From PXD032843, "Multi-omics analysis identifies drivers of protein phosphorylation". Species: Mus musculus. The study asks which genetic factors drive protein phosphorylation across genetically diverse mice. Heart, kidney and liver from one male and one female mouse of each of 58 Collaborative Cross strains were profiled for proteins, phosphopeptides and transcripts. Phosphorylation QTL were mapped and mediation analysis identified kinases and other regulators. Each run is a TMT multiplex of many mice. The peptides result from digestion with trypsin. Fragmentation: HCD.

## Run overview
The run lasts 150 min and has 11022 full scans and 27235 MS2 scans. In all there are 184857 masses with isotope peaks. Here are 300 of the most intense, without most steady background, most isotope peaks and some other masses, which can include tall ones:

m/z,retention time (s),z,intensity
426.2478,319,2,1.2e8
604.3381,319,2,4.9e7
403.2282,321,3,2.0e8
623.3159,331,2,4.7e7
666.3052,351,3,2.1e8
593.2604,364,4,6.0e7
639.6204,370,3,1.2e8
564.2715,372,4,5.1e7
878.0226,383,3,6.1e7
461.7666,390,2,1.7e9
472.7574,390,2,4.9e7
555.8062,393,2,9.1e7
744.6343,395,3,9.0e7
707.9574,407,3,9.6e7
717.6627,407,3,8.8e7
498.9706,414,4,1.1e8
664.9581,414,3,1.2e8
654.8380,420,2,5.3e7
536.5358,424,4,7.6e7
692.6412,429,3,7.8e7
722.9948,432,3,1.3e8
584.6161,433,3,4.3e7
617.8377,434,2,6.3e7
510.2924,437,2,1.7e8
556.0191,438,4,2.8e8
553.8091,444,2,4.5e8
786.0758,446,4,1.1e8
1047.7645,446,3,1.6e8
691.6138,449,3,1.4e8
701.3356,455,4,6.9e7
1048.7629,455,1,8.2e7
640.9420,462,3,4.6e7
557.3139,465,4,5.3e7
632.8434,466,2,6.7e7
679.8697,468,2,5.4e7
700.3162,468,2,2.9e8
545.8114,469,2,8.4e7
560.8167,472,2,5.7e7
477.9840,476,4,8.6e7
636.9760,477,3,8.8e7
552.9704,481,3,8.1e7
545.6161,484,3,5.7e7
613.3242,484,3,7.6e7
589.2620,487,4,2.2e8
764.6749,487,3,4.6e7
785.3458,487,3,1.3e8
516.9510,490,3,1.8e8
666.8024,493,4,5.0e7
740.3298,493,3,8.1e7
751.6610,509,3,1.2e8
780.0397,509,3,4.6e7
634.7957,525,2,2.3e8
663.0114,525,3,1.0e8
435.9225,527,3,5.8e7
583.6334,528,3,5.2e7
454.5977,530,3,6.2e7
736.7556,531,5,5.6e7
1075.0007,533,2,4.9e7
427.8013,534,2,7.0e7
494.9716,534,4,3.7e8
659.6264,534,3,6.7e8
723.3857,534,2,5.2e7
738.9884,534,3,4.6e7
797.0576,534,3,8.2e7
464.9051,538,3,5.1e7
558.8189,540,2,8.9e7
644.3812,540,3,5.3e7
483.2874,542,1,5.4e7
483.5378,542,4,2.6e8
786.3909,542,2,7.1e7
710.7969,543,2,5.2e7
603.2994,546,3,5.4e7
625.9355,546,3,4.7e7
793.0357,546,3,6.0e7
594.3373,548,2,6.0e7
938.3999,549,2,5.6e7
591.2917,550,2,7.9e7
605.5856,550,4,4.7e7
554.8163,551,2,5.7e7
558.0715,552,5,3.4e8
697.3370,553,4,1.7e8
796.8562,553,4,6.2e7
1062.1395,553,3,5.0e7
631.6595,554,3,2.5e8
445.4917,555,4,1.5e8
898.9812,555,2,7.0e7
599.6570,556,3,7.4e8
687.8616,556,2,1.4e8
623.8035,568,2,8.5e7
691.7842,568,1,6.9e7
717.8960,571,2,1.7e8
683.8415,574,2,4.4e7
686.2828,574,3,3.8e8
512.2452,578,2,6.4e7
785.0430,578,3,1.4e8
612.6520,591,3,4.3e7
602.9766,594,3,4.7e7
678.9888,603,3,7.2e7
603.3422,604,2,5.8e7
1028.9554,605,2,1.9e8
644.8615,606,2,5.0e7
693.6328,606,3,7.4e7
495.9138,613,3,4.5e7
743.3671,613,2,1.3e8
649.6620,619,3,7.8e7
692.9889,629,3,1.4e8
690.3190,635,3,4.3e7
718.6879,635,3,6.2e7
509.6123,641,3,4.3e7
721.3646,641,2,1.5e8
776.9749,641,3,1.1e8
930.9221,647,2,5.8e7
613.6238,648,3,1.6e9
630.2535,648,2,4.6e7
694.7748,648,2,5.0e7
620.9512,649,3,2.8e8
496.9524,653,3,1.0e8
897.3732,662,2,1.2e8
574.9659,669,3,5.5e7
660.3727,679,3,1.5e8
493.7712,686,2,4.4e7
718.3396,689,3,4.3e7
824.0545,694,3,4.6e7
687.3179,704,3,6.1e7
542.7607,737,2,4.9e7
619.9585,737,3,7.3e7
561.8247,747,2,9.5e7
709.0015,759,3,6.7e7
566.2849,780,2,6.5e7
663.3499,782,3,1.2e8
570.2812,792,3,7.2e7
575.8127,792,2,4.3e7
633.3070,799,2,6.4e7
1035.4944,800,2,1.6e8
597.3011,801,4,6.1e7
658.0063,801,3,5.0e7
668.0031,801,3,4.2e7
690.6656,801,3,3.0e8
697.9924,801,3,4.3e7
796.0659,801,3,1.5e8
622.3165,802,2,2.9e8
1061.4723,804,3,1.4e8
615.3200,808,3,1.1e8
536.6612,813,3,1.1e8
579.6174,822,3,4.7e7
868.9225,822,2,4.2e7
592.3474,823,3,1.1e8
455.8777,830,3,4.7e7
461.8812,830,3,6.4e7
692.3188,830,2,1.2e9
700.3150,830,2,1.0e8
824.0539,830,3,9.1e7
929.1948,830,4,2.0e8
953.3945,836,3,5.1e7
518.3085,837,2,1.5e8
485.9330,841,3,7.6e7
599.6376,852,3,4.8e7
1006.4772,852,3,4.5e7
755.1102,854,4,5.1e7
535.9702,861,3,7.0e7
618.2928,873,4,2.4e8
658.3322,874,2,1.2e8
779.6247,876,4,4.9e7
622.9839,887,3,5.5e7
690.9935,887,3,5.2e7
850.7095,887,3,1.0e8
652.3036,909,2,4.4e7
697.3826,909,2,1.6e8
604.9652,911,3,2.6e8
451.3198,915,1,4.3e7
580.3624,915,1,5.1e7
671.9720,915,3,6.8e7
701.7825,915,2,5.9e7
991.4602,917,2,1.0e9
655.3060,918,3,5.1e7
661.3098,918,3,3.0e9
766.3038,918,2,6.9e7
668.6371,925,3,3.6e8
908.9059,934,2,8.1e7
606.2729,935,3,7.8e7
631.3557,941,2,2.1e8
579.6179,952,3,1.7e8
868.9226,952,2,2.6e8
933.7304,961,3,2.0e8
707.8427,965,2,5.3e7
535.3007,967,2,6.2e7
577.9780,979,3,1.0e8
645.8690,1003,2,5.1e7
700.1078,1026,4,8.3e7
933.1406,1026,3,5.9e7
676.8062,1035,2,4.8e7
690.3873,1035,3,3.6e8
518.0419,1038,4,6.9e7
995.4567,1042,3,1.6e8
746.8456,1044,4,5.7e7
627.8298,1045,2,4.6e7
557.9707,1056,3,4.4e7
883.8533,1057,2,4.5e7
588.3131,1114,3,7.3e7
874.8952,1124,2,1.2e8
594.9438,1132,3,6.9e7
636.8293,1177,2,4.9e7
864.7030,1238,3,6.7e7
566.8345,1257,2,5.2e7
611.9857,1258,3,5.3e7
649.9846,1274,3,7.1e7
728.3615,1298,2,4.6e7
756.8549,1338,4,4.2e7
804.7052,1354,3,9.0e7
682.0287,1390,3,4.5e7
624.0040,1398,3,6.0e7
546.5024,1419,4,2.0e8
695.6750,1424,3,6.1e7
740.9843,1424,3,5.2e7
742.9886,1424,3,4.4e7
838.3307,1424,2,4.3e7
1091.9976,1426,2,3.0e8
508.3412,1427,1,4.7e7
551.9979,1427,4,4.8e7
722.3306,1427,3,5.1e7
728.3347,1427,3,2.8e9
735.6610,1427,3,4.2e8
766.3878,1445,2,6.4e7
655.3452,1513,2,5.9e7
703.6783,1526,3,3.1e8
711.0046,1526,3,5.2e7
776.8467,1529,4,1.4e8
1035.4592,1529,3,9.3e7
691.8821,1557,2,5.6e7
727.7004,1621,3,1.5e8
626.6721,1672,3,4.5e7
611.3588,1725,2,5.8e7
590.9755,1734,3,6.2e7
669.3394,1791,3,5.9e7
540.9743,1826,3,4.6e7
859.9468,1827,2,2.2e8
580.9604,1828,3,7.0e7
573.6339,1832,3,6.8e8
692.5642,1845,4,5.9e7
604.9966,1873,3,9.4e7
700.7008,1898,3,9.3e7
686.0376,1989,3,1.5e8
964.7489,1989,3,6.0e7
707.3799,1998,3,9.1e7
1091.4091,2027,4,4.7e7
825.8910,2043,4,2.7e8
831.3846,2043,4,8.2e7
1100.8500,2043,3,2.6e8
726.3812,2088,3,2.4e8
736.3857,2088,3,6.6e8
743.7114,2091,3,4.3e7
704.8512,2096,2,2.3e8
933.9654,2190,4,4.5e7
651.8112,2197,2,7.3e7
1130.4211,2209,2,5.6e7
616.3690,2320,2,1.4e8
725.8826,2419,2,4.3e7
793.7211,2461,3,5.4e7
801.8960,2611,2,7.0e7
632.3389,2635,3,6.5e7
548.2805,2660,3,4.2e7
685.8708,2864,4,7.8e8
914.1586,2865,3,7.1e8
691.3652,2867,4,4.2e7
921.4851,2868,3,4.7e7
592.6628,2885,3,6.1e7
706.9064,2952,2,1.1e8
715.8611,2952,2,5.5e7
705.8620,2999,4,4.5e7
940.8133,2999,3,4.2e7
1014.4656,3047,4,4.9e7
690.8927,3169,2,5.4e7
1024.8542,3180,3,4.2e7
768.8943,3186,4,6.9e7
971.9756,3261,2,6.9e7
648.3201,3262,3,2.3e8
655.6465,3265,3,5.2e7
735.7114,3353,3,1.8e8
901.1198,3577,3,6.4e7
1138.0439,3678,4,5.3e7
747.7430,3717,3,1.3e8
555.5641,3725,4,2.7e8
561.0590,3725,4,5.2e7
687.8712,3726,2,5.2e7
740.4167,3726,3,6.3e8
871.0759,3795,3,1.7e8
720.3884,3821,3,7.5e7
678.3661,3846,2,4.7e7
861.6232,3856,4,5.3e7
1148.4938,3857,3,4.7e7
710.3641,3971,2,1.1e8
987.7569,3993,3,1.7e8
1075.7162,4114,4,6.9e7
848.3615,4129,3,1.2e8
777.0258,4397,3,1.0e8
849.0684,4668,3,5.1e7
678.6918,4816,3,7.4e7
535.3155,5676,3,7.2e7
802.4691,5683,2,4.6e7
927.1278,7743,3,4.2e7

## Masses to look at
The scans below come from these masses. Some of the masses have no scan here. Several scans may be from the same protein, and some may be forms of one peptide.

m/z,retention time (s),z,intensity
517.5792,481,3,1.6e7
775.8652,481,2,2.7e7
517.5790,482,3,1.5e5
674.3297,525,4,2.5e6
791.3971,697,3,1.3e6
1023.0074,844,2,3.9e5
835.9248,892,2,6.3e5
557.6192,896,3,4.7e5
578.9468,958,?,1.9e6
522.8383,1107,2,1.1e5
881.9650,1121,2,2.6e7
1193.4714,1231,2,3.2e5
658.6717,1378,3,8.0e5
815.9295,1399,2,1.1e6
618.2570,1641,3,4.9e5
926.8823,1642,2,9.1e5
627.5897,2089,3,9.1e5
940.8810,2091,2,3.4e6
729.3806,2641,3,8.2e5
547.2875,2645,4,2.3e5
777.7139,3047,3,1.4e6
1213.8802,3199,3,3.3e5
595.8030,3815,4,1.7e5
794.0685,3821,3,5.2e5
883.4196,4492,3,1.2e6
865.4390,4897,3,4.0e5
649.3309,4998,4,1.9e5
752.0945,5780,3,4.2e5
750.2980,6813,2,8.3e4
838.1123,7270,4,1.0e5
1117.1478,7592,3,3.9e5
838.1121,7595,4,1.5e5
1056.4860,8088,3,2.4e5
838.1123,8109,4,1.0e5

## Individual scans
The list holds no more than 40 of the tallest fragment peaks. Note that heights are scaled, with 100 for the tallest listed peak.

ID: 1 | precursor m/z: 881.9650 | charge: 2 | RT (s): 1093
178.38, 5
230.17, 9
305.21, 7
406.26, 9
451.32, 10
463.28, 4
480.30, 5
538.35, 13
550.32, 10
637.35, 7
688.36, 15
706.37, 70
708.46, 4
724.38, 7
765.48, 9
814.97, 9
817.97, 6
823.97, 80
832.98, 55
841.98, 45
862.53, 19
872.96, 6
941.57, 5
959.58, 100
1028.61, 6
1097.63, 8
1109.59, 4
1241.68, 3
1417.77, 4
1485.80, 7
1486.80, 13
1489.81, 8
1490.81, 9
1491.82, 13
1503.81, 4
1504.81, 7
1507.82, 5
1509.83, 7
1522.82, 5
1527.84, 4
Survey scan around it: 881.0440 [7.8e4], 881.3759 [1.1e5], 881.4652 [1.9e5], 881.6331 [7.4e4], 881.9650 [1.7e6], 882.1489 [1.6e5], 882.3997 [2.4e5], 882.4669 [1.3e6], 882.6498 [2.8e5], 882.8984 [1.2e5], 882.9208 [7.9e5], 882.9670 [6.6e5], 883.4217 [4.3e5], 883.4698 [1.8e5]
Ions assigned: 451.32 y1 +K(+304.21) | 538.35 y2 +S | 708.46 y4 +GL | 765.48 y5 +G | 862.53 y6 +P | 959.58 y7 +P | 480.30 y7^2+ | 406.26 b1 +(+304.21)-T | 463.28 b2 +G | 550.32 b3 +S | 637.35 b4 +S | 941.57 y7-H2O | 1028.61 y8-H3PO4 | 706.37 b5-H3PO4 | 832.98 precursor-H3PO4^2+ | 872.96 precursor-H2O^2+ | 305.21 tag ion
Proposed sequence: (+304.21)-TGSSS(+79.97)PPGGLSK(+304.21) (firm, 98%)
Protein: Paxillin (Pxn, Q8VI36)

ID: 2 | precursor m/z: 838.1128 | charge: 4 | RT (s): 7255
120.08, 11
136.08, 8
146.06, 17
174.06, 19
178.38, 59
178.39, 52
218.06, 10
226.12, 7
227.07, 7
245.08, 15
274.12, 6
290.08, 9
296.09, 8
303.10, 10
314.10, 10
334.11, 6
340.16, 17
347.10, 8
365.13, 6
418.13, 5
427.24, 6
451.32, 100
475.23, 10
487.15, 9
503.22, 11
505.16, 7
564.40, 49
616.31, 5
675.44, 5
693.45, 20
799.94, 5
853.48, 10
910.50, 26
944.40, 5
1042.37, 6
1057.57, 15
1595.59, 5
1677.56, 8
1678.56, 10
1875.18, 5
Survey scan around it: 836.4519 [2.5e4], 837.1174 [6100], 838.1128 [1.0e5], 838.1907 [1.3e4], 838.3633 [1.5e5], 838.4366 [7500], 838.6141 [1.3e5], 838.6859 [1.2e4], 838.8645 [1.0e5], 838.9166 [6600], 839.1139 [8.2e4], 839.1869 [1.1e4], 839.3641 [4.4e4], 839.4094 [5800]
Ions assigned: 451.32 y1 +K(+304.21) | 564.40 y2 +L | 693.45 y3 +E | 853.48 y4 +C(+57.02) | 427.24 y4^2+ | 910.50 y5 +G | 1057.57 y6 +F | 174.06 b1 +(+42.01)-M | 303.10 b2 +E | 418.13 b3 +D | 505.16 b4 +S | 1677.56 b13 | 675.44 y3-H2O | 487.15 b4-H2O | 146.06 a1 | 218.06 int. GC(+57.02) | 226.12 int. PQ | 227.07 int. ED-H2O | 245.08 int. ED | 290.08 int. C(+57.02)E | 340.16 int. PQN | 347.10 int. GC(+57.02)E | 365.13 int. FGC(+57.02) | 503.22 int. PQNY | 616.31 int. PQNYL | 120.08 immonium F | 136.08 immonium Y | 1678.56 b13 M+1
Proposed sequence: (+42.01)-MEDSM(+15.99)DMDMS(+79.97)PLRPQNYLFGC(+57.02)ELK(+304.21) (fair, 80%) / (+42.01)-MEDS(+79.97)M(+15.99)DMDMSPLRPQNYLFGC(+57.02)ELK(+304.21) (speculative, 5%)
Protein: Nucleophosmin (Npm1, Q61937)

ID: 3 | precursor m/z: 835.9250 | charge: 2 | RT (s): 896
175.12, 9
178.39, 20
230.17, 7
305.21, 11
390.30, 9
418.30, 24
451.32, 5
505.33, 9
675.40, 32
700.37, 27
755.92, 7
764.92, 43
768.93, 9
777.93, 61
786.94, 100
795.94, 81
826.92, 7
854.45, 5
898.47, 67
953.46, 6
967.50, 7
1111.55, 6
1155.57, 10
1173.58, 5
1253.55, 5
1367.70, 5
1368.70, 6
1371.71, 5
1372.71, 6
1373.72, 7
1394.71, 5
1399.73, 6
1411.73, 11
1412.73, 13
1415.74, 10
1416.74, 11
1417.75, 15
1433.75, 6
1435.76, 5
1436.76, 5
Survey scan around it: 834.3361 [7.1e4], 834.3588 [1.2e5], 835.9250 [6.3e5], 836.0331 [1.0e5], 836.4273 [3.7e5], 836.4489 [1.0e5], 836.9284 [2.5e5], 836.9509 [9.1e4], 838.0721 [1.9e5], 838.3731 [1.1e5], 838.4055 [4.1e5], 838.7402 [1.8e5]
Ions assigned: 175.12 y1 +R | 700.37 y8 | 898.47 y10 +PT | 1253.55 y13 +STS(+79.97) | 418.30 b1 +(+304.21)-L | 505.33 b2 +S | 967.50 y11-H3PO4 | 1155.57 y13-H3PO4 | 675.40 b4-H3PO4 | 953.46 b6-H2O | 390.30 a1 | 786.94 precursor-H3PO4^2+ | 826.92 precursor-H2O^2+ | 305.21 tag ion
Proposed sequence: (+304.21)-LSTS(+79.97)PTPGSAAAAR (good, 90%)
Protein: Serine/threonine-protein kinase tousled-like 1 (Tlk1, Q8C0V0)

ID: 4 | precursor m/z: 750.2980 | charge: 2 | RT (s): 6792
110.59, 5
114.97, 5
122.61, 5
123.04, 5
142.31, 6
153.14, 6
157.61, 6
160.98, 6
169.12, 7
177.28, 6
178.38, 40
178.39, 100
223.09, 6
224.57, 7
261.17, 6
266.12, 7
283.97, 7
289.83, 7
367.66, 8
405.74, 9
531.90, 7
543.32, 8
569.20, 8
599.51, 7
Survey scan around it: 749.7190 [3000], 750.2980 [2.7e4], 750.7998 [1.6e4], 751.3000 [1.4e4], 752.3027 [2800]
Ions assigned: nothing assigned
Proposed sequence: none found

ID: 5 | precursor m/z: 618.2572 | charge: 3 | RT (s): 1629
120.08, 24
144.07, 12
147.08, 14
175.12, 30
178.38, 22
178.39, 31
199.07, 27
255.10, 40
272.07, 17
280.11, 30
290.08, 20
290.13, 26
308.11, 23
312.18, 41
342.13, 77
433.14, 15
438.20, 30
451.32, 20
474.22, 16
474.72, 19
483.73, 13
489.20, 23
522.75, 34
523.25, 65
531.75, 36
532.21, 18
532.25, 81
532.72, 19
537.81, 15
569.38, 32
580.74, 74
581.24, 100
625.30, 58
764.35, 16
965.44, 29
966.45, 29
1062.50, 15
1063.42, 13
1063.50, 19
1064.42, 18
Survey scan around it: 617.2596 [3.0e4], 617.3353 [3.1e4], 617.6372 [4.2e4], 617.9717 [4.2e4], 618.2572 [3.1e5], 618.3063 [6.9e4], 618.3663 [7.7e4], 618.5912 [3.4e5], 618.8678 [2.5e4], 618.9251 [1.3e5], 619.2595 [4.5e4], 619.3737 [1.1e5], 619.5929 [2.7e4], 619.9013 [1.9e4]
Ions assigned: 175.12 y1 +R | 312.18 y2 +H | 625.30 y5 +PSE | 1063.42 y9 | 532.21 y9^2+ | 580.74 y10^2+ +P | 474.22 y12^3+ +FL | 144.07 b1 +(+42.01)-T | 433.14 b3 +EC(+57.02) | 965.44 y9-H3PO4 | 1062.50 y10-H3PO4 | 531.75 y10-H3PO4^2+ | 255.10 b2-H2O | 120.08 immonium F | 532.72 y9^2+ M+1 | 581.24 y10^2+ M+1 | 966.45 y9-H3PO4 M+1 | 1063.50 y10-H3PO4 M+1
Proposed sequence: (+42.01)-TEC(+57.02)FLPPSSS(+79.97)PSEHR (fair, 70%) / (+42.01)-TEC(+57.02)FLPPSS(+79.97)SPSEHR (speculative, 20%) / (+42.01)-TEC(+57.02)FLPPS(+79.97)SSPSEHR (speculative, 10%)
Protein: RalA-binding protein 1 (Ralbp1, Q62172)

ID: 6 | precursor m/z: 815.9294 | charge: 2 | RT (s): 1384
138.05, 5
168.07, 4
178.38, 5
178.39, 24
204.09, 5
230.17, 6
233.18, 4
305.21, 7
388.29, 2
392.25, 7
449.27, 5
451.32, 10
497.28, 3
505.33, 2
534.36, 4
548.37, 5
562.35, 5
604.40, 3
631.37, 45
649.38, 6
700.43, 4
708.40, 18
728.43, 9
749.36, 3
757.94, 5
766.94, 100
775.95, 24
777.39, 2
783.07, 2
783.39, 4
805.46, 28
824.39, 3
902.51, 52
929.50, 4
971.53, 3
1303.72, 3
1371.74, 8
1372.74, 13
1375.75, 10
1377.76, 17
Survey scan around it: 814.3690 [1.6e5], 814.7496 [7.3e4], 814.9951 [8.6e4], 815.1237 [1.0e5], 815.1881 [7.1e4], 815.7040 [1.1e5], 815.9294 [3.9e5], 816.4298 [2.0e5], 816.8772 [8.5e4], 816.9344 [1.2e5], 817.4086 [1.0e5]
Ions assigned: 451.32 y1 +K(+304.21) | 708.40 y3 +PC(+57.02) | 805.46 y4 +P | 902.51 y5 +P | 392.25 b1 +(+304.21)-S | 449.27 b2 +G | 562.35 b3 +L | 971.53 y6-H3PO4 | 631.37 b4-H3PO4 | 728.43 b5-H3PO4 | 534.36 a3 | 766.94 precursor-H3PO4^2+ | 305.21 tag ion
Proposed sequence: (+304.21)-SGLS(+79.97)PPPC(+57.02)K(+304.21) (firm, 99%)
Protein: Epithelial splicing regulatory protein 2 (Esrp2, Q8K0G8)

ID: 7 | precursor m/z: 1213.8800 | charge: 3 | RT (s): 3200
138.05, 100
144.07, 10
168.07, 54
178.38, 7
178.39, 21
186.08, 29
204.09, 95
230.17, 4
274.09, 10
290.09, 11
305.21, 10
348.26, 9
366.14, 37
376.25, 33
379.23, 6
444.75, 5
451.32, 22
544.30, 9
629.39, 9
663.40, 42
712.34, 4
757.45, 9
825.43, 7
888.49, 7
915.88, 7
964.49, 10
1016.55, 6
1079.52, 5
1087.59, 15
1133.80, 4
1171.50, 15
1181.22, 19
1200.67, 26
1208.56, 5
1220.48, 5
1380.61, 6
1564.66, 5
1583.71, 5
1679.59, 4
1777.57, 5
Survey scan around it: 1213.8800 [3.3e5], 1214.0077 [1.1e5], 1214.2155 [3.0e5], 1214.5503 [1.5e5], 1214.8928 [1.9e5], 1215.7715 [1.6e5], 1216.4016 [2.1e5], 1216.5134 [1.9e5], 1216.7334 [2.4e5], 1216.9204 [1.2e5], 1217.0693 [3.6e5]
Ions assigned: 451.32 y1 +K(+304.21) | 663.40 y3 +PD | 964.49 y6 +GED | 1079.52 y7 +D | 1208.56 y8 +E | 1380.61 y10 +GD | 1220.48 y19^2+ | 376.25 b1 +(+304.21)-A | 629.39 b4 +PGV | 757.45 b5 +Q | 888.49 b6 +M | 1016.55 b7 +Q | 1087.59 b8 +A | 1200.67 b9 +I | 1564.66 y12-H3PO4 | 915.88 y14-H3PO4^2+ | 1171.50 y19-H3PO4^2+ | 1583.71 y27-H3PO4^2+ | 348.26 a1 | 1181.22 precursor-H3PO4^3+ | 305.21 tag ion
Proposed sequence: (+304.21)-APGVQMQAIPEDAVHEDS(+79.97)GDEDGEDPDK(+304.21) (firm, 99%)
Protein: Histone deacetylase 2 (Hdac2, P70288)

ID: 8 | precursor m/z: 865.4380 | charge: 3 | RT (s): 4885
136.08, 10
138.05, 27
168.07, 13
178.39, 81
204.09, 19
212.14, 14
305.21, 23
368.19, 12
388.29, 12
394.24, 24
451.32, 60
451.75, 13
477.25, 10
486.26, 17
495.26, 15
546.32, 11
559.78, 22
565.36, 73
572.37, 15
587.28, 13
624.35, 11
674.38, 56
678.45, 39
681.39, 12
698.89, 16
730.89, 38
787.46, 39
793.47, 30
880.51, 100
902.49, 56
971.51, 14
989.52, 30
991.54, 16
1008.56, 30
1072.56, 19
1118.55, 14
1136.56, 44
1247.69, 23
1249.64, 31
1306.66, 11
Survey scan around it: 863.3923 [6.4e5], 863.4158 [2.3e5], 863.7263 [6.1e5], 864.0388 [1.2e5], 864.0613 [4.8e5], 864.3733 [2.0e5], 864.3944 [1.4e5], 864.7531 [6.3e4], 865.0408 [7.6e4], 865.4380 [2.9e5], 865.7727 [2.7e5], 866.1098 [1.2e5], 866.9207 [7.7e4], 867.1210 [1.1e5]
Ions assigned: 451.32 y1 +K(+304.21) | 565.36 y2 +N | 678.45 y3 +L | 793.47 y4 +D | 880.51 y5 +S | 1008.56 y6 +Q | 546.32 b3 +(+304.21)-PGS | 674.38 b4 +Q | 787.46 b5 +L | 902.49 b6 +D | 989.52 b7 +S | 1136.56 b8 +M(+15.99) | 1249.64 b9 +L | 1306.66 b10 +G | 991.54 y6-NH3 | 1247.69 y9-H3PO4 | 624.35 y9-H3PO4^2+ | 971.51 b7-H2O | 1072.56 b8-CH4SO | 1118.55 b8-H2O | 305.21 tag ion
Proposed sequence: (+304.21)-PGSQLDSM(+15.99)LGS(+79.97)LQSDLNK(+304.21) (firm, 99%)
Protein: Paxillin (Pxn, Q8VI36)

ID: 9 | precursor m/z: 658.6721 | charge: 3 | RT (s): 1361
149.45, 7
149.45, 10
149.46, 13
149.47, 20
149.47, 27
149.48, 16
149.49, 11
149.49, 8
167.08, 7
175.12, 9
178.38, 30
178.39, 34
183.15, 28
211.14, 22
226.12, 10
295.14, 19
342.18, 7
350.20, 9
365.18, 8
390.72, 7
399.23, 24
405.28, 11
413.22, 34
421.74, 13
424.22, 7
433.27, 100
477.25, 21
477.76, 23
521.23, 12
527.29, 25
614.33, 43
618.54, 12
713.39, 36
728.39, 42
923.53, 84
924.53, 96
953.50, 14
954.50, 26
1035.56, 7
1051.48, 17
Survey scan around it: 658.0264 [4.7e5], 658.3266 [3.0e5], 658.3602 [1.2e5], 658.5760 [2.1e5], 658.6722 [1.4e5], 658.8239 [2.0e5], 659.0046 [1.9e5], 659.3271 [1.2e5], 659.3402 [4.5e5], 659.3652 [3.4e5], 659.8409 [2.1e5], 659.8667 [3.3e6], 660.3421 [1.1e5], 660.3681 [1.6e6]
Ions assigned: 175.12 y1 +R | 527.29 y5 | 614.33 y6 +S | 713.39 y7 +V | 923.53 y9 +PL | 433.27 b1 +(+304.21)-Q | 1051.48 b6 | 342.18 y3-NH3 | 728.39 b4-H3PO4 | 953.50 b6-H3PO4 | 405.28 a1 | 183.15 int. PL-CO | 211.14 int. PL | 226.12 int. PQ | 924.53 y9 M+1
Proposed sequence: (+304.21)-QPES(+79.97)PQPLVSPAPSR (firm, 98%)
Protein: Espin (Espn, Q9ET47)

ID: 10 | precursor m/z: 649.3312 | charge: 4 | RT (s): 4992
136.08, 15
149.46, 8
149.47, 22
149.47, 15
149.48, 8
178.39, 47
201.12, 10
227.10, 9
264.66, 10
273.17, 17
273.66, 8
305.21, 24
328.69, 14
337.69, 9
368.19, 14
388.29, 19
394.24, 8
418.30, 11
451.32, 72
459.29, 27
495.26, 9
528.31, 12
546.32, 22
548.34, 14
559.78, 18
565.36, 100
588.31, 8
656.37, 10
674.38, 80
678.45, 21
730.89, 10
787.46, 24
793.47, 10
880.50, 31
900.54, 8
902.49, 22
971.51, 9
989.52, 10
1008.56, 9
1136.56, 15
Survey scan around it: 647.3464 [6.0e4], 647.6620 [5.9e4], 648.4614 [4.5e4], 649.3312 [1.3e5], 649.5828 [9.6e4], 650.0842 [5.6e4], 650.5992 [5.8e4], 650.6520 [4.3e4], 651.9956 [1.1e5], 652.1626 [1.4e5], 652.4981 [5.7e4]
The same neutral mass as scan 8, at another charge, but 2 min later. Shared peaks include scan 8's b7, b8, y1, y2, y3, y4, y5 and y6.
Ions assigned: 451.32 y1 +K(+304.21) | 565.36 y2 +N | 678.45 y3 +L | 793.47 y4 +D | 880.50 y5 +S | 1008.56 y6 +Q | 459.29 b2 +(+304.21)-PG | 546.32 b3 +S | 674.38 b4 +Q | 787.46 b5 +L | 902.49 b6 +D | 989.52 b7 +S | 1136.56 b8 +M(+15.99) | 548.34 y2-NH3 | 528.31 b3-H2O | 656.37 b4-H2O | 971.51 b7-H2O | 305.21 tag ion
Proposed sequence: (+304.21)-PGSQLDSM(+15.99)LGS(+79.97)LQSDLNK(+304.21) (good, 95%)
Protein: Paxillin (Pxn, Q8VI36)

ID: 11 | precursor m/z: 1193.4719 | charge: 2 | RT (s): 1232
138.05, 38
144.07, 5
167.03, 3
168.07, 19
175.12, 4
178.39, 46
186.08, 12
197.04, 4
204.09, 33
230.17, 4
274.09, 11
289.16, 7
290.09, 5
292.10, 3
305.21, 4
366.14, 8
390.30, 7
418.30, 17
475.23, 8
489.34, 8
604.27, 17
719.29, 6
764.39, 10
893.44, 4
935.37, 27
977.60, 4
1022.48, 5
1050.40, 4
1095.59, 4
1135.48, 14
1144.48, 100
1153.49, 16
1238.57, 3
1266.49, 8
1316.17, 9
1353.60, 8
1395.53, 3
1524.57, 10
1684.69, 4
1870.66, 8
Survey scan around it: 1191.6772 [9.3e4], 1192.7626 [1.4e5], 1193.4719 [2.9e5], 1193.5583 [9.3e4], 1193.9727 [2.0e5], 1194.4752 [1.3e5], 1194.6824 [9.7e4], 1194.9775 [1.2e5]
Ions assigned: 175.12 y1 +R | 289.16 y3 +GG | 475.23 y5 +GE | 604.27 y6 +E | 719.29 y7 +D | 935.37 y9 +SE | 1050.40 y10 +D | 418.30 b1 +(+304.21)-I | 489.34 b2 +A | 764.39 b4 +C(+57.02)D | 893.44 b5 +E | 1022.48 b6 +E | 1266.49 y12-H3PO4 | 1395.53 y13-H3PO4 | 1524.57 y14-H3PO4 | 1870.66 y17-H3PO4 | 1238.57 b8-H3PO4 | 1353.60 b9-H3PO4 | 1684.69 b12-H3PO4 | 390.30 a1 | 1144.48 precursor-H3PO4^2+ | 305.21 tag ion
Proposed sequence: (+304.21)-IAC(+57.02)DEEFS(+79.97)DSEDEGEGGR (firm, 99%)
Protein: Histone deacetylase 2 (Hdac2, P70288)

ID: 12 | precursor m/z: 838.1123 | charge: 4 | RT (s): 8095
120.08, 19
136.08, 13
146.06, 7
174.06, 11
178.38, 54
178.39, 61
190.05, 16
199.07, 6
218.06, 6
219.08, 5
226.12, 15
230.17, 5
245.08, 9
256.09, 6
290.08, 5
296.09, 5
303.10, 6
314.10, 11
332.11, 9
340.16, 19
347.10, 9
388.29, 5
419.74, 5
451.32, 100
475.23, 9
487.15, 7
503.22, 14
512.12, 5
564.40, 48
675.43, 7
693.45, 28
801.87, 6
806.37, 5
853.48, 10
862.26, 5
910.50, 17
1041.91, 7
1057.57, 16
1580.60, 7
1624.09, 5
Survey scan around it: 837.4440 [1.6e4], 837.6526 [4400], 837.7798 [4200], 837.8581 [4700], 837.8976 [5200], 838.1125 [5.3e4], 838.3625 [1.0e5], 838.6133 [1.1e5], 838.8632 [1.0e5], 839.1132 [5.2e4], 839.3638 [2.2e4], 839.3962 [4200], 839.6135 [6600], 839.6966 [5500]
Ions assigned: 451.32 y1 +K(+304.21) | 564.40 y2 +L | 693.45 y3 +E | 853.48 y4 +C(+57.02) | 910.50 y5 +G | 1057.57 y6 +F | 174.06 b1 +(+42.01)-M | 303.10 b2 +E | 675.43 y3-H2O | 487.15 b4-H2O | 146.06 a1 | 218.06 int. GC(+57.02) | 219.08 int. SM | 226.12 int. PQ | 245.08 int. ED | 290.08 int. C(+57.02)E | 314.10 int. EDS-H2O | 332.11 int. EDS | 340.16 int. PQN | 347.10 int. GC(+57.02)E | 120.08 immonium F | 136.08 immonium Y
Proposed sequence: (+42.01)-MEDSMDMDM(+15.99)SPLRPQNY(+79.97)LFGC(+57.02)ELK(+304.21) (speculative, 25%) / (+42.01)-MEDSMDM(+15.99)DMSPLRPQNY(+79.97)LFGC(+57.02)ELK(+304.21) (speculative, 25%) / (+42.01)-MEDSM(+15.99)DMDMSPLRPQNY(+79.97)LFGC(+57.02)ELK(+304.21) (speculative, 20%) / (+42.01)-M(+15.99)EDSMDMDMS(+79.97)PLRPQNYLFGC(+57.02)ELK(+304.21) (speculative, 15%)
Protein: Nucleophosmin (Npm1, Q61937)

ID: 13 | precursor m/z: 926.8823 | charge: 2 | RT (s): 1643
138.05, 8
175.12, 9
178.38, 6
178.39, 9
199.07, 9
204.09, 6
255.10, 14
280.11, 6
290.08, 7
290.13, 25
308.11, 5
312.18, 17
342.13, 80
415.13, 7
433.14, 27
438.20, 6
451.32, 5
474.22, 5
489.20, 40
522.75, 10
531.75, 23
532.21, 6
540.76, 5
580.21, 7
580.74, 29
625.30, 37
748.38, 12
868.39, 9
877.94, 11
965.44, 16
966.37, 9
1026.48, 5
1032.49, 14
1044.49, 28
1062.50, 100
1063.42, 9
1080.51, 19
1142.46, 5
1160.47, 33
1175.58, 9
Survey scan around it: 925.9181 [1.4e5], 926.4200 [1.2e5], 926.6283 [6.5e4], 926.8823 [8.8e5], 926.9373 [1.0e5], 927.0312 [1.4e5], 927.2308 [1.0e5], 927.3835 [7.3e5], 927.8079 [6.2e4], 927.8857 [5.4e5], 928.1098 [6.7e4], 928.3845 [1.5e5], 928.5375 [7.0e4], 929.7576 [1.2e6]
Ions assigned: 175.12 y1 +R | 312.18 y2 +H | 625.30 y5 +PSE | 966.37 y8 +SSS(+79.97) | 1063.42 y9 +P | 532.21 y9^2+ | 1160.47 y10 +P | 580.74 y10^2+ | 433.14 b3 +(+42.01)-TEC(+57.02) | 580.21 b4 +F | 868.39 y8-H3PO4 | 965.44 y9-H3PO4 | 1062.50 y10-H3PO4 | 1142.46 y10-H2O | 531.75 y10-H3PO4^2+ | 1175.58 y11-H3PO4 | 255.10 b2-H2O | 415.13 b3-H2O | 280.11 int. C(+57.02)F-CO | 290.08 int. EC(+57.02) | 308.11 int. C(+57.02)F
Proposed sequence: (+42.01)-TEC(+57.02)FLPPSSS(+79.97)PSEHR (good, 85%) / (+42.01)-TEC(+57.02)FLPPSS(+79.97)SPSEHR (speculative, 5%) / (+42.01)-TEC(+57.02)FLPPS(+79.97)SSPSEHR (speculative, 5%)
Protein: RalA-binding protein 1 (Ralbp1, Q62172)

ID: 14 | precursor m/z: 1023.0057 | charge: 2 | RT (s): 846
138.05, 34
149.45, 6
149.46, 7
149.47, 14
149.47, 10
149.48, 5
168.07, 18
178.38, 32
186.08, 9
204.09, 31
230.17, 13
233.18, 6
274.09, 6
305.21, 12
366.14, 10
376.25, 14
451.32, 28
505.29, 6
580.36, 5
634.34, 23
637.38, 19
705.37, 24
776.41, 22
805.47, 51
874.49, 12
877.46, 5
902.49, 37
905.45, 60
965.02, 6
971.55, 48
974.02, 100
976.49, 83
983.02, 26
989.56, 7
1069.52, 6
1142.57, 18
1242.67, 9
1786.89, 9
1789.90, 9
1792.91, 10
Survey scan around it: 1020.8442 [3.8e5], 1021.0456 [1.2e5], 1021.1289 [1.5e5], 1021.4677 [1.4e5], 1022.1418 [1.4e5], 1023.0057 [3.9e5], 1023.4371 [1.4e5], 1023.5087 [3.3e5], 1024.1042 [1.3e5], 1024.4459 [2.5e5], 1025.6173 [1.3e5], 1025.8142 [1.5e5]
Ions assigned: 451.32 y1 +K(+304.21) | 580.36 y2 +E | 637.38 y3 +G | 805.47 y5 +PA | 1069.52 y7 +PS(+79.97) | 376.25 b1 +(+304.21)-A | 505.29 b2 +E | 634.34 b3 +E | 705.37 b4 +A | 776.41 b5 +A | 905.45 b6 +E | 976.49 b7 +A | 874.49 y6-H3PO4 | 971.55 y7-H3PO4 | 1242.67 y10-H3PO4 | 1142.57 b9-H3PO4 | 877.46 a6 | 974.02 precursor-H3PO4^2+ | 305.21 tag ion
Proposed sequence: (+304.21)-AEEAAEAPS(+79.97)PAGEK(+304.21) (firm, 99%)
Protein: Msx2-interacting protein (Spen, Q62504)

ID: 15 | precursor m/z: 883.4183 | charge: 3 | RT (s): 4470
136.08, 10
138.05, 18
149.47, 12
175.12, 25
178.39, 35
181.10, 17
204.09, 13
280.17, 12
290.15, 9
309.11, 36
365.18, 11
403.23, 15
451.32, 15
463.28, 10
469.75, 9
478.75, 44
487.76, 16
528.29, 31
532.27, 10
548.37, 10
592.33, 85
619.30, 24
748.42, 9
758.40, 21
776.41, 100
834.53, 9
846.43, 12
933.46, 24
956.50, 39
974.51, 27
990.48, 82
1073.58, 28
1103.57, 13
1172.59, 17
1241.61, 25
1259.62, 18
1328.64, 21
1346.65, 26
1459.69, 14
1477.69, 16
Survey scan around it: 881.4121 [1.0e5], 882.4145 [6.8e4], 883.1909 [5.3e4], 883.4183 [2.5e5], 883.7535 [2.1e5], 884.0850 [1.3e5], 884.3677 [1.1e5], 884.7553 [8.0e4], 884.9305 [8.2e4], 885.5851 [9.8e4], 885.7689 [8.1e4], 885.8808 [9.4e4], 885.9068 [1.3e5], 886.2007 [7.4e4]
Ions assigned: 175.12 y1 +R | 290.15 y2 +D | 403.23 y3 +L | 532.27 y4 +E | 619.30 y5 +S | 846.43 y7 +NL | 933.46 y8 +S | 990.48 y9 +G | 1103.57 y10 +L | 463.28 b2 +(+304.21)-SA | 592.33 b3 +E | 776.41 b5 +PS | 974.51 b7 +PT | 1073.58 b8 +V | 1172.59 y11-H3PO4 | 1259.62 y12-H3PO4 | 1346.65 y13-H3PO4 | 1477.69 y14-H3PO4 | 758.40 b5-H2O | 956.50 b7-H2O | 748.42 a5
Proposed sequence: (+304.21)-SAEPSPTVMSSS(+79.97)LGSNLSELDR (good, 85%) / (+304.21)-SAEPSPTVMSS(+79.97)SLGSNLSELDR (speculative, 10%)
Protein: Paxillin (Pxn, Q8VI36)

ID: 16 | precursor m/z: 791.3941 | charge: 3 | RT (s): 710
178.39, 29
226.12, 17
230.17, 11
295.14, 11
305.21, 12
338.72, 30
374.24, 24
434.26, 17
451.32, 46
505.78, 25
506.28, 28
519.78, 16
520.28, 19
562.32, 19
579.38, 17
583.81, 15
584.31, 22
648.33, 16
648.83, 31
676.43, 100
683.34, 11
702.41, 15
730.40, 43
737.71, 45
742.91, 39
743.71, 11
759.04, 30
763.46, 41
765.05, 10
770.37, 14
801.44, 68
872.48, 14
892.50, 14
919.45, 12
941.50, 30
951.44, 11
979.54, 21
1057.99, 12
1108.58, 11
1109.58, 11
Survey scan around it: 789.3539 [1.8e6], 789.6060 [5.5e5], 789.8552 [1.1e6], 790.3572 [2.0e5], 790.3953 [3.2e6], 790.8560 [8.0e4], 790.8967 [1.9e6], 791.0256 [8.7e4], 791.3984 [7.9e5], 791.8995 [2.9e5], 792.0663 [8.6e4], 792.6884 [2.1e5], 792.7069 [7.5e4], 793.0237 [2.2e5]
Ions assigned: 451.32 y1 +K(+304.21) | 579.38 y2 +Q | 676.43 y3 +P | 338.72 y3^2+ | 763.46 y4 +S | 892.50 y5 +E | 979.54 y6 +S | 1108.58 y7 +E | 434.26 b1 +(+304.21)-E | 562.32 b3 +AG | 730.40 b5 +PA | 801.44 b6 +A | 872.48 b7 +A | 941.50 b8-H3PO4 | 702.41 a5 | 226.12 int. PQ | 305.21 tag ion | 1109.58 y7 M+1
Proposed sequence: (+304.21)-EAGPAAAS(+79.97)PQESESPQK(+304.21) (firm, 99%)
Protein: Msx2-interacting protein (Spen, Q62504)

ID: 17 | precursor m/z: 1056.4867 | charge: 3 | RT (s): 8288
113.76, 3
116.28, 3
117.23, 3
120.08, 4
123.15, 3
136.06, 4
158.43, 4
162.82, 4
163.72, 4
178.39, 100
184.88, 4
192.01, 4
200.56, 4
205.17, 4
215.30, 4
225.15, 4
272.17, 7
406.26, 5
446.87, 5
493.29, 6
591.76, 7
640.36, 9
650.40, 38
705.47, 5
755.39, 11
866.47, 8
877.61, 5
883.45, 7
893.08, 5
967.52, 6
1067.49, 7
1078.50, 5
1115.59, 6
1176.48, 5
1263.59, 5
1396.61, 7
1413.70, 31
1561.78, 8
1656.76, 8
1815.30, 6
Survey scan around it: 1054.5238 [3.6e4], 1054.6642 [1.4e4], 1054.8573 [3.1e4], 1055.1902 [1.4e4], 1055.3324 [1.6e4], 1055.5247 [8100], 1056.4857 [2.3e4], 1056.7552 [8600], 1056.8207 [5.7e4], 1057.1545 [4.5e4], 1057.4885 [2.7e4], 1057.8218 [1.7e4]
Ions assigned: 272.17 y2 +PR | 650.40 y6 | 866.47 y8 +SE | 967.52 y9 +T | 1413.70 y13 | 406.26 b1 +(+304.21)-T | 493.29 b2 +S | 640.36 b3 +F | 755.39 b4 +D | 883.45 b5 +Q | 1067.49 b7-H3PO4 | 1396.61 b10-H3PO4 | 1656.76 b12-H3PO4 | 120.08 immonium F
Proposed sequence: (+304.21)-TSFDQDS(+79.97)DVDIFPSDFTSEPPALPR (firm, 99%)
Protein: DNA topoisomerase 2-beta (Top2b, Q64511)

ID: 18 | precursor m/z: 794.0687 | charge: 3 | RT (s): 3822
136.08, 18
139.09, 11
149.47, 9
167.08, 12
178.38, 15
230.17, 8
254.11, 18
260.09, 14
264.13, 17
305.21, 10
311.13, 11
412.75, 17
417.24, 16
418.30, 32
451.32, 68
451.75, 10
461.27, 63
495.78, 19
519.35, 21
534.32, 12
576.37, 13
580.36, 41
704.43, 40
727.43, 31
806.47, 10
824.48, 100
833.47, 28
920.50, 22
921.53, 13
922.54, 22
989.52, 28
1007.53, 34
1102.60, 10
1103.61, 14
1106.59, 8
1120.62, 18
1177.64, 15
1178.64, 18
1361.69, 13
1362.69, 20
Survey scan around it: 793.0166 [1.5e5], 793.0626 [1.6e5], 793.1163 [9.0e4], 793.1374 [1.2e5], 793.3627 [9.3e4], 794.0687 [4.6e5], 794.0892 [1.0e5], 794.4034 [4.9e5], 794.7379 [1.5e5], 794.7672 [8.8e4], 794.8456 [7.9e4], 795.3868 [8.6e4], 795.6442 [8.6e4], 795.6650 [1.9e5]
Ions assigned: 451.32 y1 +K(+304.21) | 580.36 y2 +E | 727.43 y3 +F | 824.48 y4 +P | 412.75 y4^2+ | 921.53 y5 +P | 461.27 y5^2+ | 418.30 b1 +(+304.21)-L | 519.35 b2 +T | 576.37 b3 +G | 704.43 b4 +Q | 833.47 b5 +E | 920.50 b6 +S | 1007.53 b7 +S | 1120.62 b8 +L | 1177.64 b9 +G | 806.47 y4-H2O | 495.78 y6-H3PO4^2+ | 989.52 b7-H2O | 1102.60 b8-H2O | 1361.69 b11-H3PO4 | 305.21 tag ion | 1103.61 b8-H2O M+1 | 1178.64 b9 M+1 | 1362.69 b11-H3PO4 M+1
Proposed sequence: (+304.21)-LTGQESSLGDS(+79.97)PPFEK(+304.21) (firm, 99%)
Protein: Poly(ADP-ribose) glycohydrolase (Parg, O88622)

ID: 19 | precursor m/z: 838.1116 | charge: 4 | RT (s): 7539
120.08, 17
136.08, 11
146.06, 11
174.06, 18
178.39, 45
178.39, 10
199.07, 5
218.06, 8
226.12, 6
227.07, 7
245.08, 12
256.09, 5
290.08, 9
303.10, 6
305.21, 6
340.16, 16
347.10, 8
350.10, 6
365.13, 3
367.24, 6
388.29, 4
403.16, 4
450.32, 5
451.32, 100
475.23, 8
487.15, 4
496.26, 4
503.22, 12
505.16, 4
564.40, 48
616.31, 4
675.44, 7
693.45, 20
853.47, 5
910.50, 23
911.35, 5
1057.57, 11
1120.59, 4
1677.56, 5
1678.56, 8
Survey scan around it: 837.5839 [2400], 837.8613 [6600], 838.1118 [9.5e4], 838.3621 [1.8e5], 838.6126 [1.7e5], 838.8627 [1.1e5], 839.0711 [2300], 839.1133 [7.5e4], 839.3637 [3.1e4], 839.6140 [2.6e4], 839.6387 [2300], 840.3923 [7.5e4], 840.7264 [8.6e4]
Ions assigned: 451.32 y1 +K(+304.21) | 564.40 y2 +L | 693.45 y3 +E | 853.47 y4 +C(+57.02) | 910.50 y5 +G | 1057.57 y6 +F | 174.06 b1 +(+42.01)-M | 303.10 b2 +E | 505.16 b4 +DS | 1677.56 b13 | 675.44 y3-H2O | 487.15 b4-H2O | 146.06 a1 | 218.06 int. GC(+57.02) | 226.12 int. PQ | 227.07 int. ED-H2O | 245.08 int. ED | 290.08 int. C(+57.02)E | 340.16 int. PQN | 347.10 int. GC(+57.02)E | 365.13 int. FGC(+57.02) | 367.24 int. PLR | 403.16 int. C(+57.02)EL | 496.26 int. RPQN | 503.22 int. PQNY | 616.31 int. PQNYL | 120.08 immonium F | 136.08 immonium Y | 305.21 tag ion | 1678.56 b13 M+1
Proposed sequence: (+42.01)-MEDSMDM(+15.99)DMS(+79.97)PLRPQNYLFGC(+57.02)ELK(+304.21) (fair, 80%)
Protein: Nucleophosmin (Npm1, Q61937), if the peptide is right

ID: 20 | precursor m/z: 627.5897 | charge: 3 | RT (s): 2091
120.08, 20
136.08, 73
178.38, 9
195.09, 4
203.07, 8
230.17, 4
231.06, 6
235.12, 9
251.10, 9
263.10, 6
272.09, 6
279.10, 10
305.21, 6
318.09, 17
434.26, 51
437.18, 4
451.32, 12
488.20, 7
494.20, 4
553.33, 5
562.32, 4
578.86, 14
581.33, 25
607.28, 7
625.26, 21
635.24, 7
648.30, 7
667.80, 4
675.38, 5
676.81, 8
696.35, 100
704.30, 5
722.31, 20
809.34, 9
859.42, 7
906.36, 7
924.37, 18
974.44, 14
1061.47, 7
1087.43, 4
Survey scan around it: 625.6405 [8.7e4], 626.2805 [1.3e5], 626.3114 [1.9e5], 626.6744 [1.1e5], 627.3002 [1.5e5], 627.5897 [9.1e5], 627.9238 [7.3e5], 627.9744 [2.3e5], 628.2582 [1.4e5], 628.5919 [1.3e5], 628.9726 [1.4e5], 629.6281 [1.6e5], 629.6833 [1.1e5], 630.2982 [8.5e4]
Ions assigned: 434.26 b1 +(+304.21)-E | 581.33 b2 +F | 696.35 b3 +D | 859.42 b4 +Y | 974.44 b5 +D | 1061.47 b6 +S | 648.30 b8^2+ +PH | 676.81 b9^2+ +G | 203.07 y2-H3PO4 | 318.09 y3-H3PO4 | 488.20 y5-H3PO4 | 625.26 y6-H3PO4 | 722.31 y7-H3PO4 | 809.34 y8-H3PO4 | 924.37 y9-H3PO4 | 1087.43 y10-H3PO4 | 667.80 b9-H2O^2+ | 553.33 a2 | 195.09 int. HG | 235.12 int. PH | 251.10 int. DY-CO | 263.10 int. FD | 279.10 int. DY | 437.18 int. DSPH | 120.08 immonium F | 136.08 immonium Y | 305.21 tag ion
Proposed sequence: (+304.21)-EFDYDSPHGLDS(+79.97)D (firm, 99%)
Protein: Probable RNA polymerase II nuclear localization protein SLC7A6OS (Slc7a6os, Q7TPE5)

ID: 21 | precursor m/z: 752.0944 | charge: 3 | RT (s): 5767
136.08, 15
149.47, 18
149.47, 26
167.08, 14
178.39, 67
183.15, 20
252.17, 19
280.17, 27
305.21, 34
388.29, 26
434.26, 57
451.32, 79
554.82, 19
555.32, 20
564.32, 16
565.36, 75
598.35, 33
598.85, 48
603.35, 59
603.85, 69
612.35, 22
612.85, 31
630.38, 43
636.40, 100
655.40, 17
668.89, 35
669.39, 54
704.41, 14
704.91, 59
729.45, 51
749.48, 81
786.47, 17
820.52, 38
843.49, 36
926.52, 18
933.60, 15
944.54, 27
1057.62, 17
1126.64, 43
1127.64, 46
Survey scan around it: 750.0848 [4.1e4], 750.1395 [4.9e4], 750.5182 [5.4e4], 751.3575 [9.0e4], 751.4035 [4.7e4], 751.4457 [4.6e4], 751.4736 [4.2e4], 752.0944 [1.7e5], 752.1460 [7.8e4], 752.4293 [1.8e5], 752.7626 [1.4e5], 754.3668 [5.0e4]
Ions assigned: 451.32 y1 +K(+304.21) | 565.36 y2 +N | 636.40 y3 +A | 749.48 y4 +L | 820.52 y5 +A | 933.60 y6 +L | 434.26 b1 +(+304.21)-E | 630.38 b3 +PV | 729.45 b4 +V | 786.47 b5 +G | 843.49 b6 +G | 944.54 b7 +T | 1057.62 b8 +L | 926.52 b7-H2O | 1126.64 b9-H3PO4 | 1127.64 precursor^2+ | 305.21 tag ion
Proposed sequence: (+304.21)-EPVVGGTLS(+79.97)PLALANK(+304.21) (firm, 99%)
Protein: Period circadian protein homolog 1 (Per1, O35973)

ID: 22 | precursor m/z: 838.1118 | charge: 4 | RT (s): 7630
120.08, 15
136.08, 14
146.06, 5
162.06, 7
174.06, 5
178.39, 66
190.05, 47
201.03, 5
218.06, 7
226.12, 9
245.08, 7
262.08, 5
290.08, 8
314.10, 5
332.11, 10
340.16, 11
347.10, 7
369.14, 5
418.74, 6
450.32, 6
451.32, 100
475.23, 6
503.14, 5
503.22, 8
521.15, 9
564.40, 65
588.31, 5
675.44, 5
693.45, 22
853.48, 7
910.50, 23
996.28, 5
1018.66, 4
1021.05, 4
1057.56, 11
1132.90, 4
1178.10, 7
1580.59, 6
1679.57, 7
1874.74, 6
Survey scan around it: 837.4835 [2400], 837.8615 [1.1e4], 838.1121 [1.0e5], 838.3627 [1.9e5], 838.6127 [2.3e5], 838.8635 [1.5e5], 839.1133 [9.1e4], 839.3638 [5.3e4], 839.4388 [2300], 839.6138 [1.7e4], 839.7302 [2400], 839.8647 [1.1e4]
Ions assigned: 451.32 y1 +K(+304.21) | 564.40 y2 +L | 693.45 y3 +E | 853.48 y4 +C(+57.02) | 910.50 y5 +G | 1057.56 y6 +F | 190.05 b1 +(+42.01)-M(+15.99) | 521.15 b4 +EDS | 675.44 y3-H2O | 503.14 b4-H2O | 162.06 a1 | 218.06 int. GC(+57.02) | 226.12 int. PQ | 245.08 int. ED | 262.08 int. C(+57.02)E-CO | 290.08 int. C(+57.02)E | 314.10 int. EDS-H2O | 332.11 int. EDS | 340.16 int. PQN | 347.10 int. GC(+57.02)E | 503.22 int. PQNY | 120.08 immonium F | 136.08 immonium Y
Proposed sequence: (+42.01)-M(+15.99)EDSMDMDMS(+79.97)PLRPQNYLFGC(+57.02)ELK(+304.21) (good, 85%)
Protein: Nucleophosmin (Npm1, Q61937)

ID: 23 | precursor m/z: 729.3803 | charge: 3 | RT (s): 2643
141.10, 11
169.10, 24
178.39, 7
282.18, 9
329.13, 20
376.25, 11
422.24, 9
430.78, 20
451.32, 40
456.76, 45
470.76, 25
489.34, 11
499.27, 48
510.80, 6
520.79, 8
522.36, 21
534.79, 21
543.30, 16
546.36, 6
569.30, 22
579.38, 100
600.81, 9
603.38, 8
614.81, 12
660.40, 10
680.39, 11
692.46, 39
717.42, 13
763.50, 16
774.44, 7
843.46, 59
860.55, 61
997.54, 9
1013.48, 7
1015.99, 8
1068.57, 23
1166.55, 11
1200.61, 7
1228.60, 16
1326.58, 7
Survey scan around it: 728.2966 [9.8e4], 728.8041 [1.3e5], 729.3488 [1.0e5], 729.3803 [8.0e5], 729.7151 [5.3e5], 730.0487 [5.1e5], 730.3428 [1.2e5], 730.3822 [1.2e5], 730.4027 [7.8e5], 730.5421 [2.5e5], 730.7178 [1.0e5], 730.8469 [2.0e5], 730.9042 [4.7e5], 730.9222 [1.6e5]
Ions assigned: 451.32 y1 +K(+304.21) | 522.36 y2 +A | 579.38 y3 +G | 692.46 y4 +L | 763.50 y5 +A | 860.55 y6 +P | 430.78 y6^2+ | 510.80 y7^2+ +C(+57.02) | 376.25 b1 +(+304.21)-A | 489.34 b2 +L | 546.36 b3 +G | 603.38 b4 +G | 660.40 b5 +G | 717.42 b6 +G | 774.44 b7 +G | 1166.55 b11 | 1326.58 b12 +C(+57.02) | 843.46 b8-H3PO4 | 997.54 b10-H3PO4 | 1068.57 b11-H3PO4 | 1228.60 b12-H3PO4 | 141.10 int. PA-CO | 169.10 int. PA | 282.18 int. PAL | 329.13 int. AC(+57.02)P
Proposed sequence: (+304.21)-ALGGGGGS(+79.97)PGAC(+57.02)PALGAK(+304.21) (firm, 99%)
Protein: Reticulon-3 (Rtn3, Q9ES97)

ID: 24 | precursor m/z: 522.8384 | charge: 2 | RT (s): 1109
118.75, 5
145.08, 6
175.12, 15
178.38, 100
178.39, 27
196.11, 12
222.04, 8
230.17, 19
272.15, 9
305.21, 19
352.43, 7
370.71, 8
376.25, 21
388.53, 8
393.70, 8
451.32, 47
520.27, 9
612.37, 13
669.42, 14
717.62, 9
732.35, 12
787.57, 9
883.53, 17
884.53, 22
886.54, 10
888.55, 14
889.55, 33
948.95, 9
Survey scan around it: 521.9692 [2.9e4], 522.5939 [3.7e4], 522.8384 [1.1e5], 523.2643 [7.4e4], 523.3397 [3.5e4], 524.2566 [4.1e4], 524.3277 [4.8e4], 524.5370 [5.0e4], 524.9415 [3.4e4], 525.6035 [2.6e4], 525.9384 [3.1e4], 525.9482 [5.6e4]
Ions assigned: nothing assigned
Proposed sequence: unassigned

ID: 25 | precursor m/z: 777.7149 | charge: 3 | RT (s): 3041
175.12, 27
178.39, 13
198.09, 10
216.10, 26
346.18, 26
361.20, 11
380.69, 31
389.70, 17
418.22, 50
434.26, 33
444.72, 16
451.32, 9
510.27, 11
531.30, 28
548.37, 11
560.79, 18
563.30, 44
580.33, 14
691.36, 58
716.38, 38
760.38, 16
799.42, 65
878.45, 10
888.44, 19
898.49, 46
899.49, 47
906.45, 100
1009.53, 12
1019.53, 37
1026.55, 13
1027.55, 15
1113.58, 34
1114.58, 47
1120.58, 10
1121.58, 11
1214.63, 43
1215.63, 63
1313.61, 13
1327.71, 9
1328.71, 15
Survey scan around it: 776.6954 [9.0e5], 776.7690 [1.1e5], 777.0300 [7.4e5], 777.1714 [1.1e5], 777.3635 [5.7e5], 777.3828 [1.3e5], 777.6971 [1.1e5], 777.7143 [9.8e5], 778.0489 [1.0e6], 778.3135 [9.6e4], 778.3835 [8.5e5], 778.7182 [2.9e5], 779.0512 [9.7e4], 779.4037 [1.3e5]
Ions assigned: 175.12 y1 +R | 361.20 y2 +W | 418.22 y3 +G | 531.30 y4 +I | 716.38 y6 +GQ | 434.26 b1 +(+304.21)-E | 563.30 b2 +E | 691.36 b3 +Q | 906.45 b5 +SQ | 1019.53 b6 +I | 1120.58 b7 +T | 799.42 y7-H3PO4 | 898.49 y8-H3PO4 | 1026.55 y9-H3PO4 | 1113.58 y10-H3PO4 | 1214.63 y11-H3PO4 | 1327.71 y12-H3PO4 | 760.38 b4-H2O | 888.44 b5-H2O | 878.45 a5 | 198.09 int. QS-H2O | 216.10 int. QS | 899.49 y8-H3PO4 M+1 | 1027.55 y9-H3PO4 M+1 | 1114.58 y10-H3PO4 M+1 | 1121.58 b7 M+1 | 1215.63 y11-H3PO4 M+1 | 1328.71 y12-H3PO4 M+1
Proposed sequence: (+304.21)-EEQSQITSQVT(+79.97)GQIGWR (firm, 99%)
Protein: AP-2 complex subunit mu (Ap2m1, P84091)

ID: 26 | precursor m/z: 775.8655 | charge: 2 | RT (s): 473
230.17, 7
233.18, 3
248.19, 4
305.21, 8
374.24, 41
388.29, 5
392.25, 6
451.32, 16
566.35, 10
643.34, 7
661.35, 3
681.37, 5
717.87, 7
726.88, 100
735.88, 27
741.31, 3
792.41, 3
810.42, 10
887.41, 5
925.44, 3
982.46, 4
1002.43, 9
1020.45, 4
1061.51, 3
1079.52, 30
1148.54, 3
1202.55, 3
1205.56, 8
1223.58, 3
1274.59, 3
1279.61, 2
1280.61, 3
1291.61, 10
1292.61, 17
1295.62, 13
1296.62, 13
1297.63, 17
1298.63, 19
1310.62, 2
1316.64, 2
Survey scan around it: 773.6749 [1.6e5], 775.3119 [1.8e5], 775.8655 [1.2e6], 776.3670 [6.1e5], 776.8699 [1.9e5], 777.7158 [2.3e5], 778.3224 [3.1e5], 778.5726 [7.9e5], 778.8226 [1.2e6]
Ions assigned: 451.32 y1 +K(+304.21) | 566.35 y2 +D | 681.37 y3 +D | 810.42 y4 +E | 925.44 y5 +D | 982.46 y6 +G | 1079.52 y7 +P | 741.31 b4 | 792.41 y4-H2O | 1061.51 y7-H2O | 643.34 b4-H3PO4 | 887.41 b6-H3PO4 | 1002.43 b7-H3PO4 | 726.88 precursor-H3PO4^2+ | 305.21 tag ion
Proposed sequence: (+304.21)-S(+79.97)PGDEDDK(+304.21) (firm, 99%)
Protein: Hepatoma-derived growth factor-related protein 3 (Hdgfl3, Q9JMG7)

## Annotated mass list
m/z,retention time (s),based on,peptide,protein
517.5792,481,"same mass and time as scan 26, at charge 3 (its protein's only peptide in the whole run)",(+304.21)-S(+79.97)PGDEDDK(+304.21),Hdgfl3 (rests on one peptide)
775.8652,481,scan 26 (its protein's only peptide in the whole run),(+304.21)-S(+79.97)PGDEDDK(+304.21),Hdgfl3 (rests on one peptide)
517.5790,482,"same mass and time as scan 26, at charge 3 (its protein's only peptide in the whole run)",(+304.21)-S(+79.97)PGDEDDK(+304.21),Hdgfl3 (rests on one peptide)
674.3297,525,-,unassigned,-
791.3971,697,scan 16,(+304.21)-EAGPAAAS(+79.97)PQESESPQK(+304.21),Spen
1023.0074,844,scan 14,(+304.21)-AEEAAEAPS(+79.97)PAGEK(+304.21),Spen
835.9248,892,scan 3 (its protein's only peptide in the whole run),(+304.21)-LSTS(+79.97)PTPGSAAAAR,Tlk1 (rests on one peptide)
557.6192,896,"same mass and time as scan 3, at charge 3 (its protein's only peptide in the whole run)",(+304.21)-LSTS(+79.97)PTPGSAAAAR,Tlk1 (rests on one peptide)
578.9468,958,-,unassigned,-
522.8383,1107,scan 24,unassigned,-
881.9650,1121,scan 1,(+304.21)-TGSSS(+79.97)PPGGLSK(+304.21),Pxn
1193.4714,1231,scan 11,(+304.21)-IAC(+57.02)DEEFS(+79.97)DSEDEGEGGR,Hdac2
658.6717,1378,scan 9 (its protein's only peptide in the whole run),(+304.21)-QPES(+79.97)PQPLVSPAPSR,Espn (rests on one peptide)
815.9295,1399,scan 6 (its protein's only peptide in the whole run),(+304.21)-SGLS(+79.97)PPPC(+57.02)K(+304.21),Esrp2 (rests on one peptide)
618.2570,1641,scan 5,(+42.01)-TEC(+57.02)FLPPSSS(+79.97)PSEHR (site uncertain),Ralbp1
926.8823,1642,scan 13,(+42.01)-TEC(+57.02)FLPPSSS(+79.97)PSEHR (site uncertain),Ralbp1
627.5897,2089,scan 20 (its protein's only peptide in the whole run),(+304.21)-EFDYDSPHGLDS(+79.97)D,Slc7a6os (rests on one peptide)
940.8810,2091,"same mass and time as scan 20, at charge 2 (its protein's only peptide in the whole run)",(+304.21)-EFDYDSPHGLDS(+79.97)D,Slc7a6os (rests on one peptide)
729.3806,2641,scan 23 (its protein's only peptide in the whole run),(+304.21)-ALGGGGGS(+79.97)PGAC(+57.02)PALGAK(+304.21),Rtn3 (rests on one peptide)
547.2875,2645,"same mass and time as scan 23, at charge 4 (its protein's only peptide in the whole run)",(+304.21)-ALGGGGGS(+79.97)PGAC(+57.02)PALGAK(+304.21),Rtn3 (rests on one peptide)
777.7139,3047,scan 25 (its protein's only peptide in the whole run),(+304.21)-EEQSQITSQVT(+79.97)GQIGWR,Ap2m1 (rests on one peptide)
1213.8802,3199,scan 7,(+304.21)-APGVQMQAIPEDAVHEDS(+79.97)GDEDGEDPDK(+304.21),Hdac2
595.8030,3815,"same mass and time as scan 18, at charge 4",(+304.21)-LTGQESSLGDS(+79.97)PPFEK(+304.21),Parg
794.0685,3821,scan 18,(+304.21)-LTGQESSLGDS(+79.97)PPFEK(+304.21),Parg
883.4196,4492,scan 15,(+304.21)-SAEPSPTVMSSS(+79.97)LGSNLSELDR (site uncertain),Pxn
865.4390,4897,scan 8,(+304.21)-PGSQLDSM(+15.99)LGS(+79.97)LQSDLNK(+304.21),Pxn
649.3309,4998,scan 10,(+304.21)-PGSQLDSM(+15.99)LGS(+79.97)LQSDLNK(+304.21),Pxn
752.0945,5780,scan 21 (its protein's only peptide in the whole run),(+304.21)-EPVVGGTLS(+79.97)PLALANK(+304.21),Per1 (rests on one peptide)
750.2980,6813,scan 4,unassigned,-
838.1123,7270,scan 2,(+42.01)-MEDSM(+15.99)DMDMS(+79.97)PLRPQNYLFGC(+57.02)ELK(+304.21) (site uncertain),Npm1
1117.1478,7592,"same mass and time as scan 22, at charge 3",(+42.01)-M(+15.99)EDSMDMDMS(+79.97)PLRPQNYLFGC(+57.02)ELK(+304.21),Npm1
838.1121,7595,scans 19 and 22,(+42.01)-M(+15.99)EDSMDMDMS(+79.97)PLRPQNYLFGC(+57.02)ELK(+304.21),Npm1
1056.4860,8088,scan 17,(+304.21)-TSFDQDS(+79.97)DVDIFPSDFTSEPPALPR,Top2b
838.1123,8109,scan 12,(+42.01)-MEDSMDMDM(+15.99)SPLRPQNY(+79.97)LFGC(+57.02)ELK(+304.21) (site uncertain),Npm1

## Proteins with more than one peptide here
- Scans 1, 8, 10 and 15: 3 peptides of Paxillin (Pxn, Q8VI36). These scans cover residues 126-147 and 318-347 of its 591 residues.
- Scans 7 and 11: 2 peptides of Histone deacetylase 2 (Hdac2, P70288). These scans cover residues 377-404 and 415-432 of its 488 residues.
- Scans 14 and 16: 2 peptides of Msx2-interacting protein (Spen, Q62504). These scans cover residues 1674-1687 and 2121-2137 of its 3644 residues.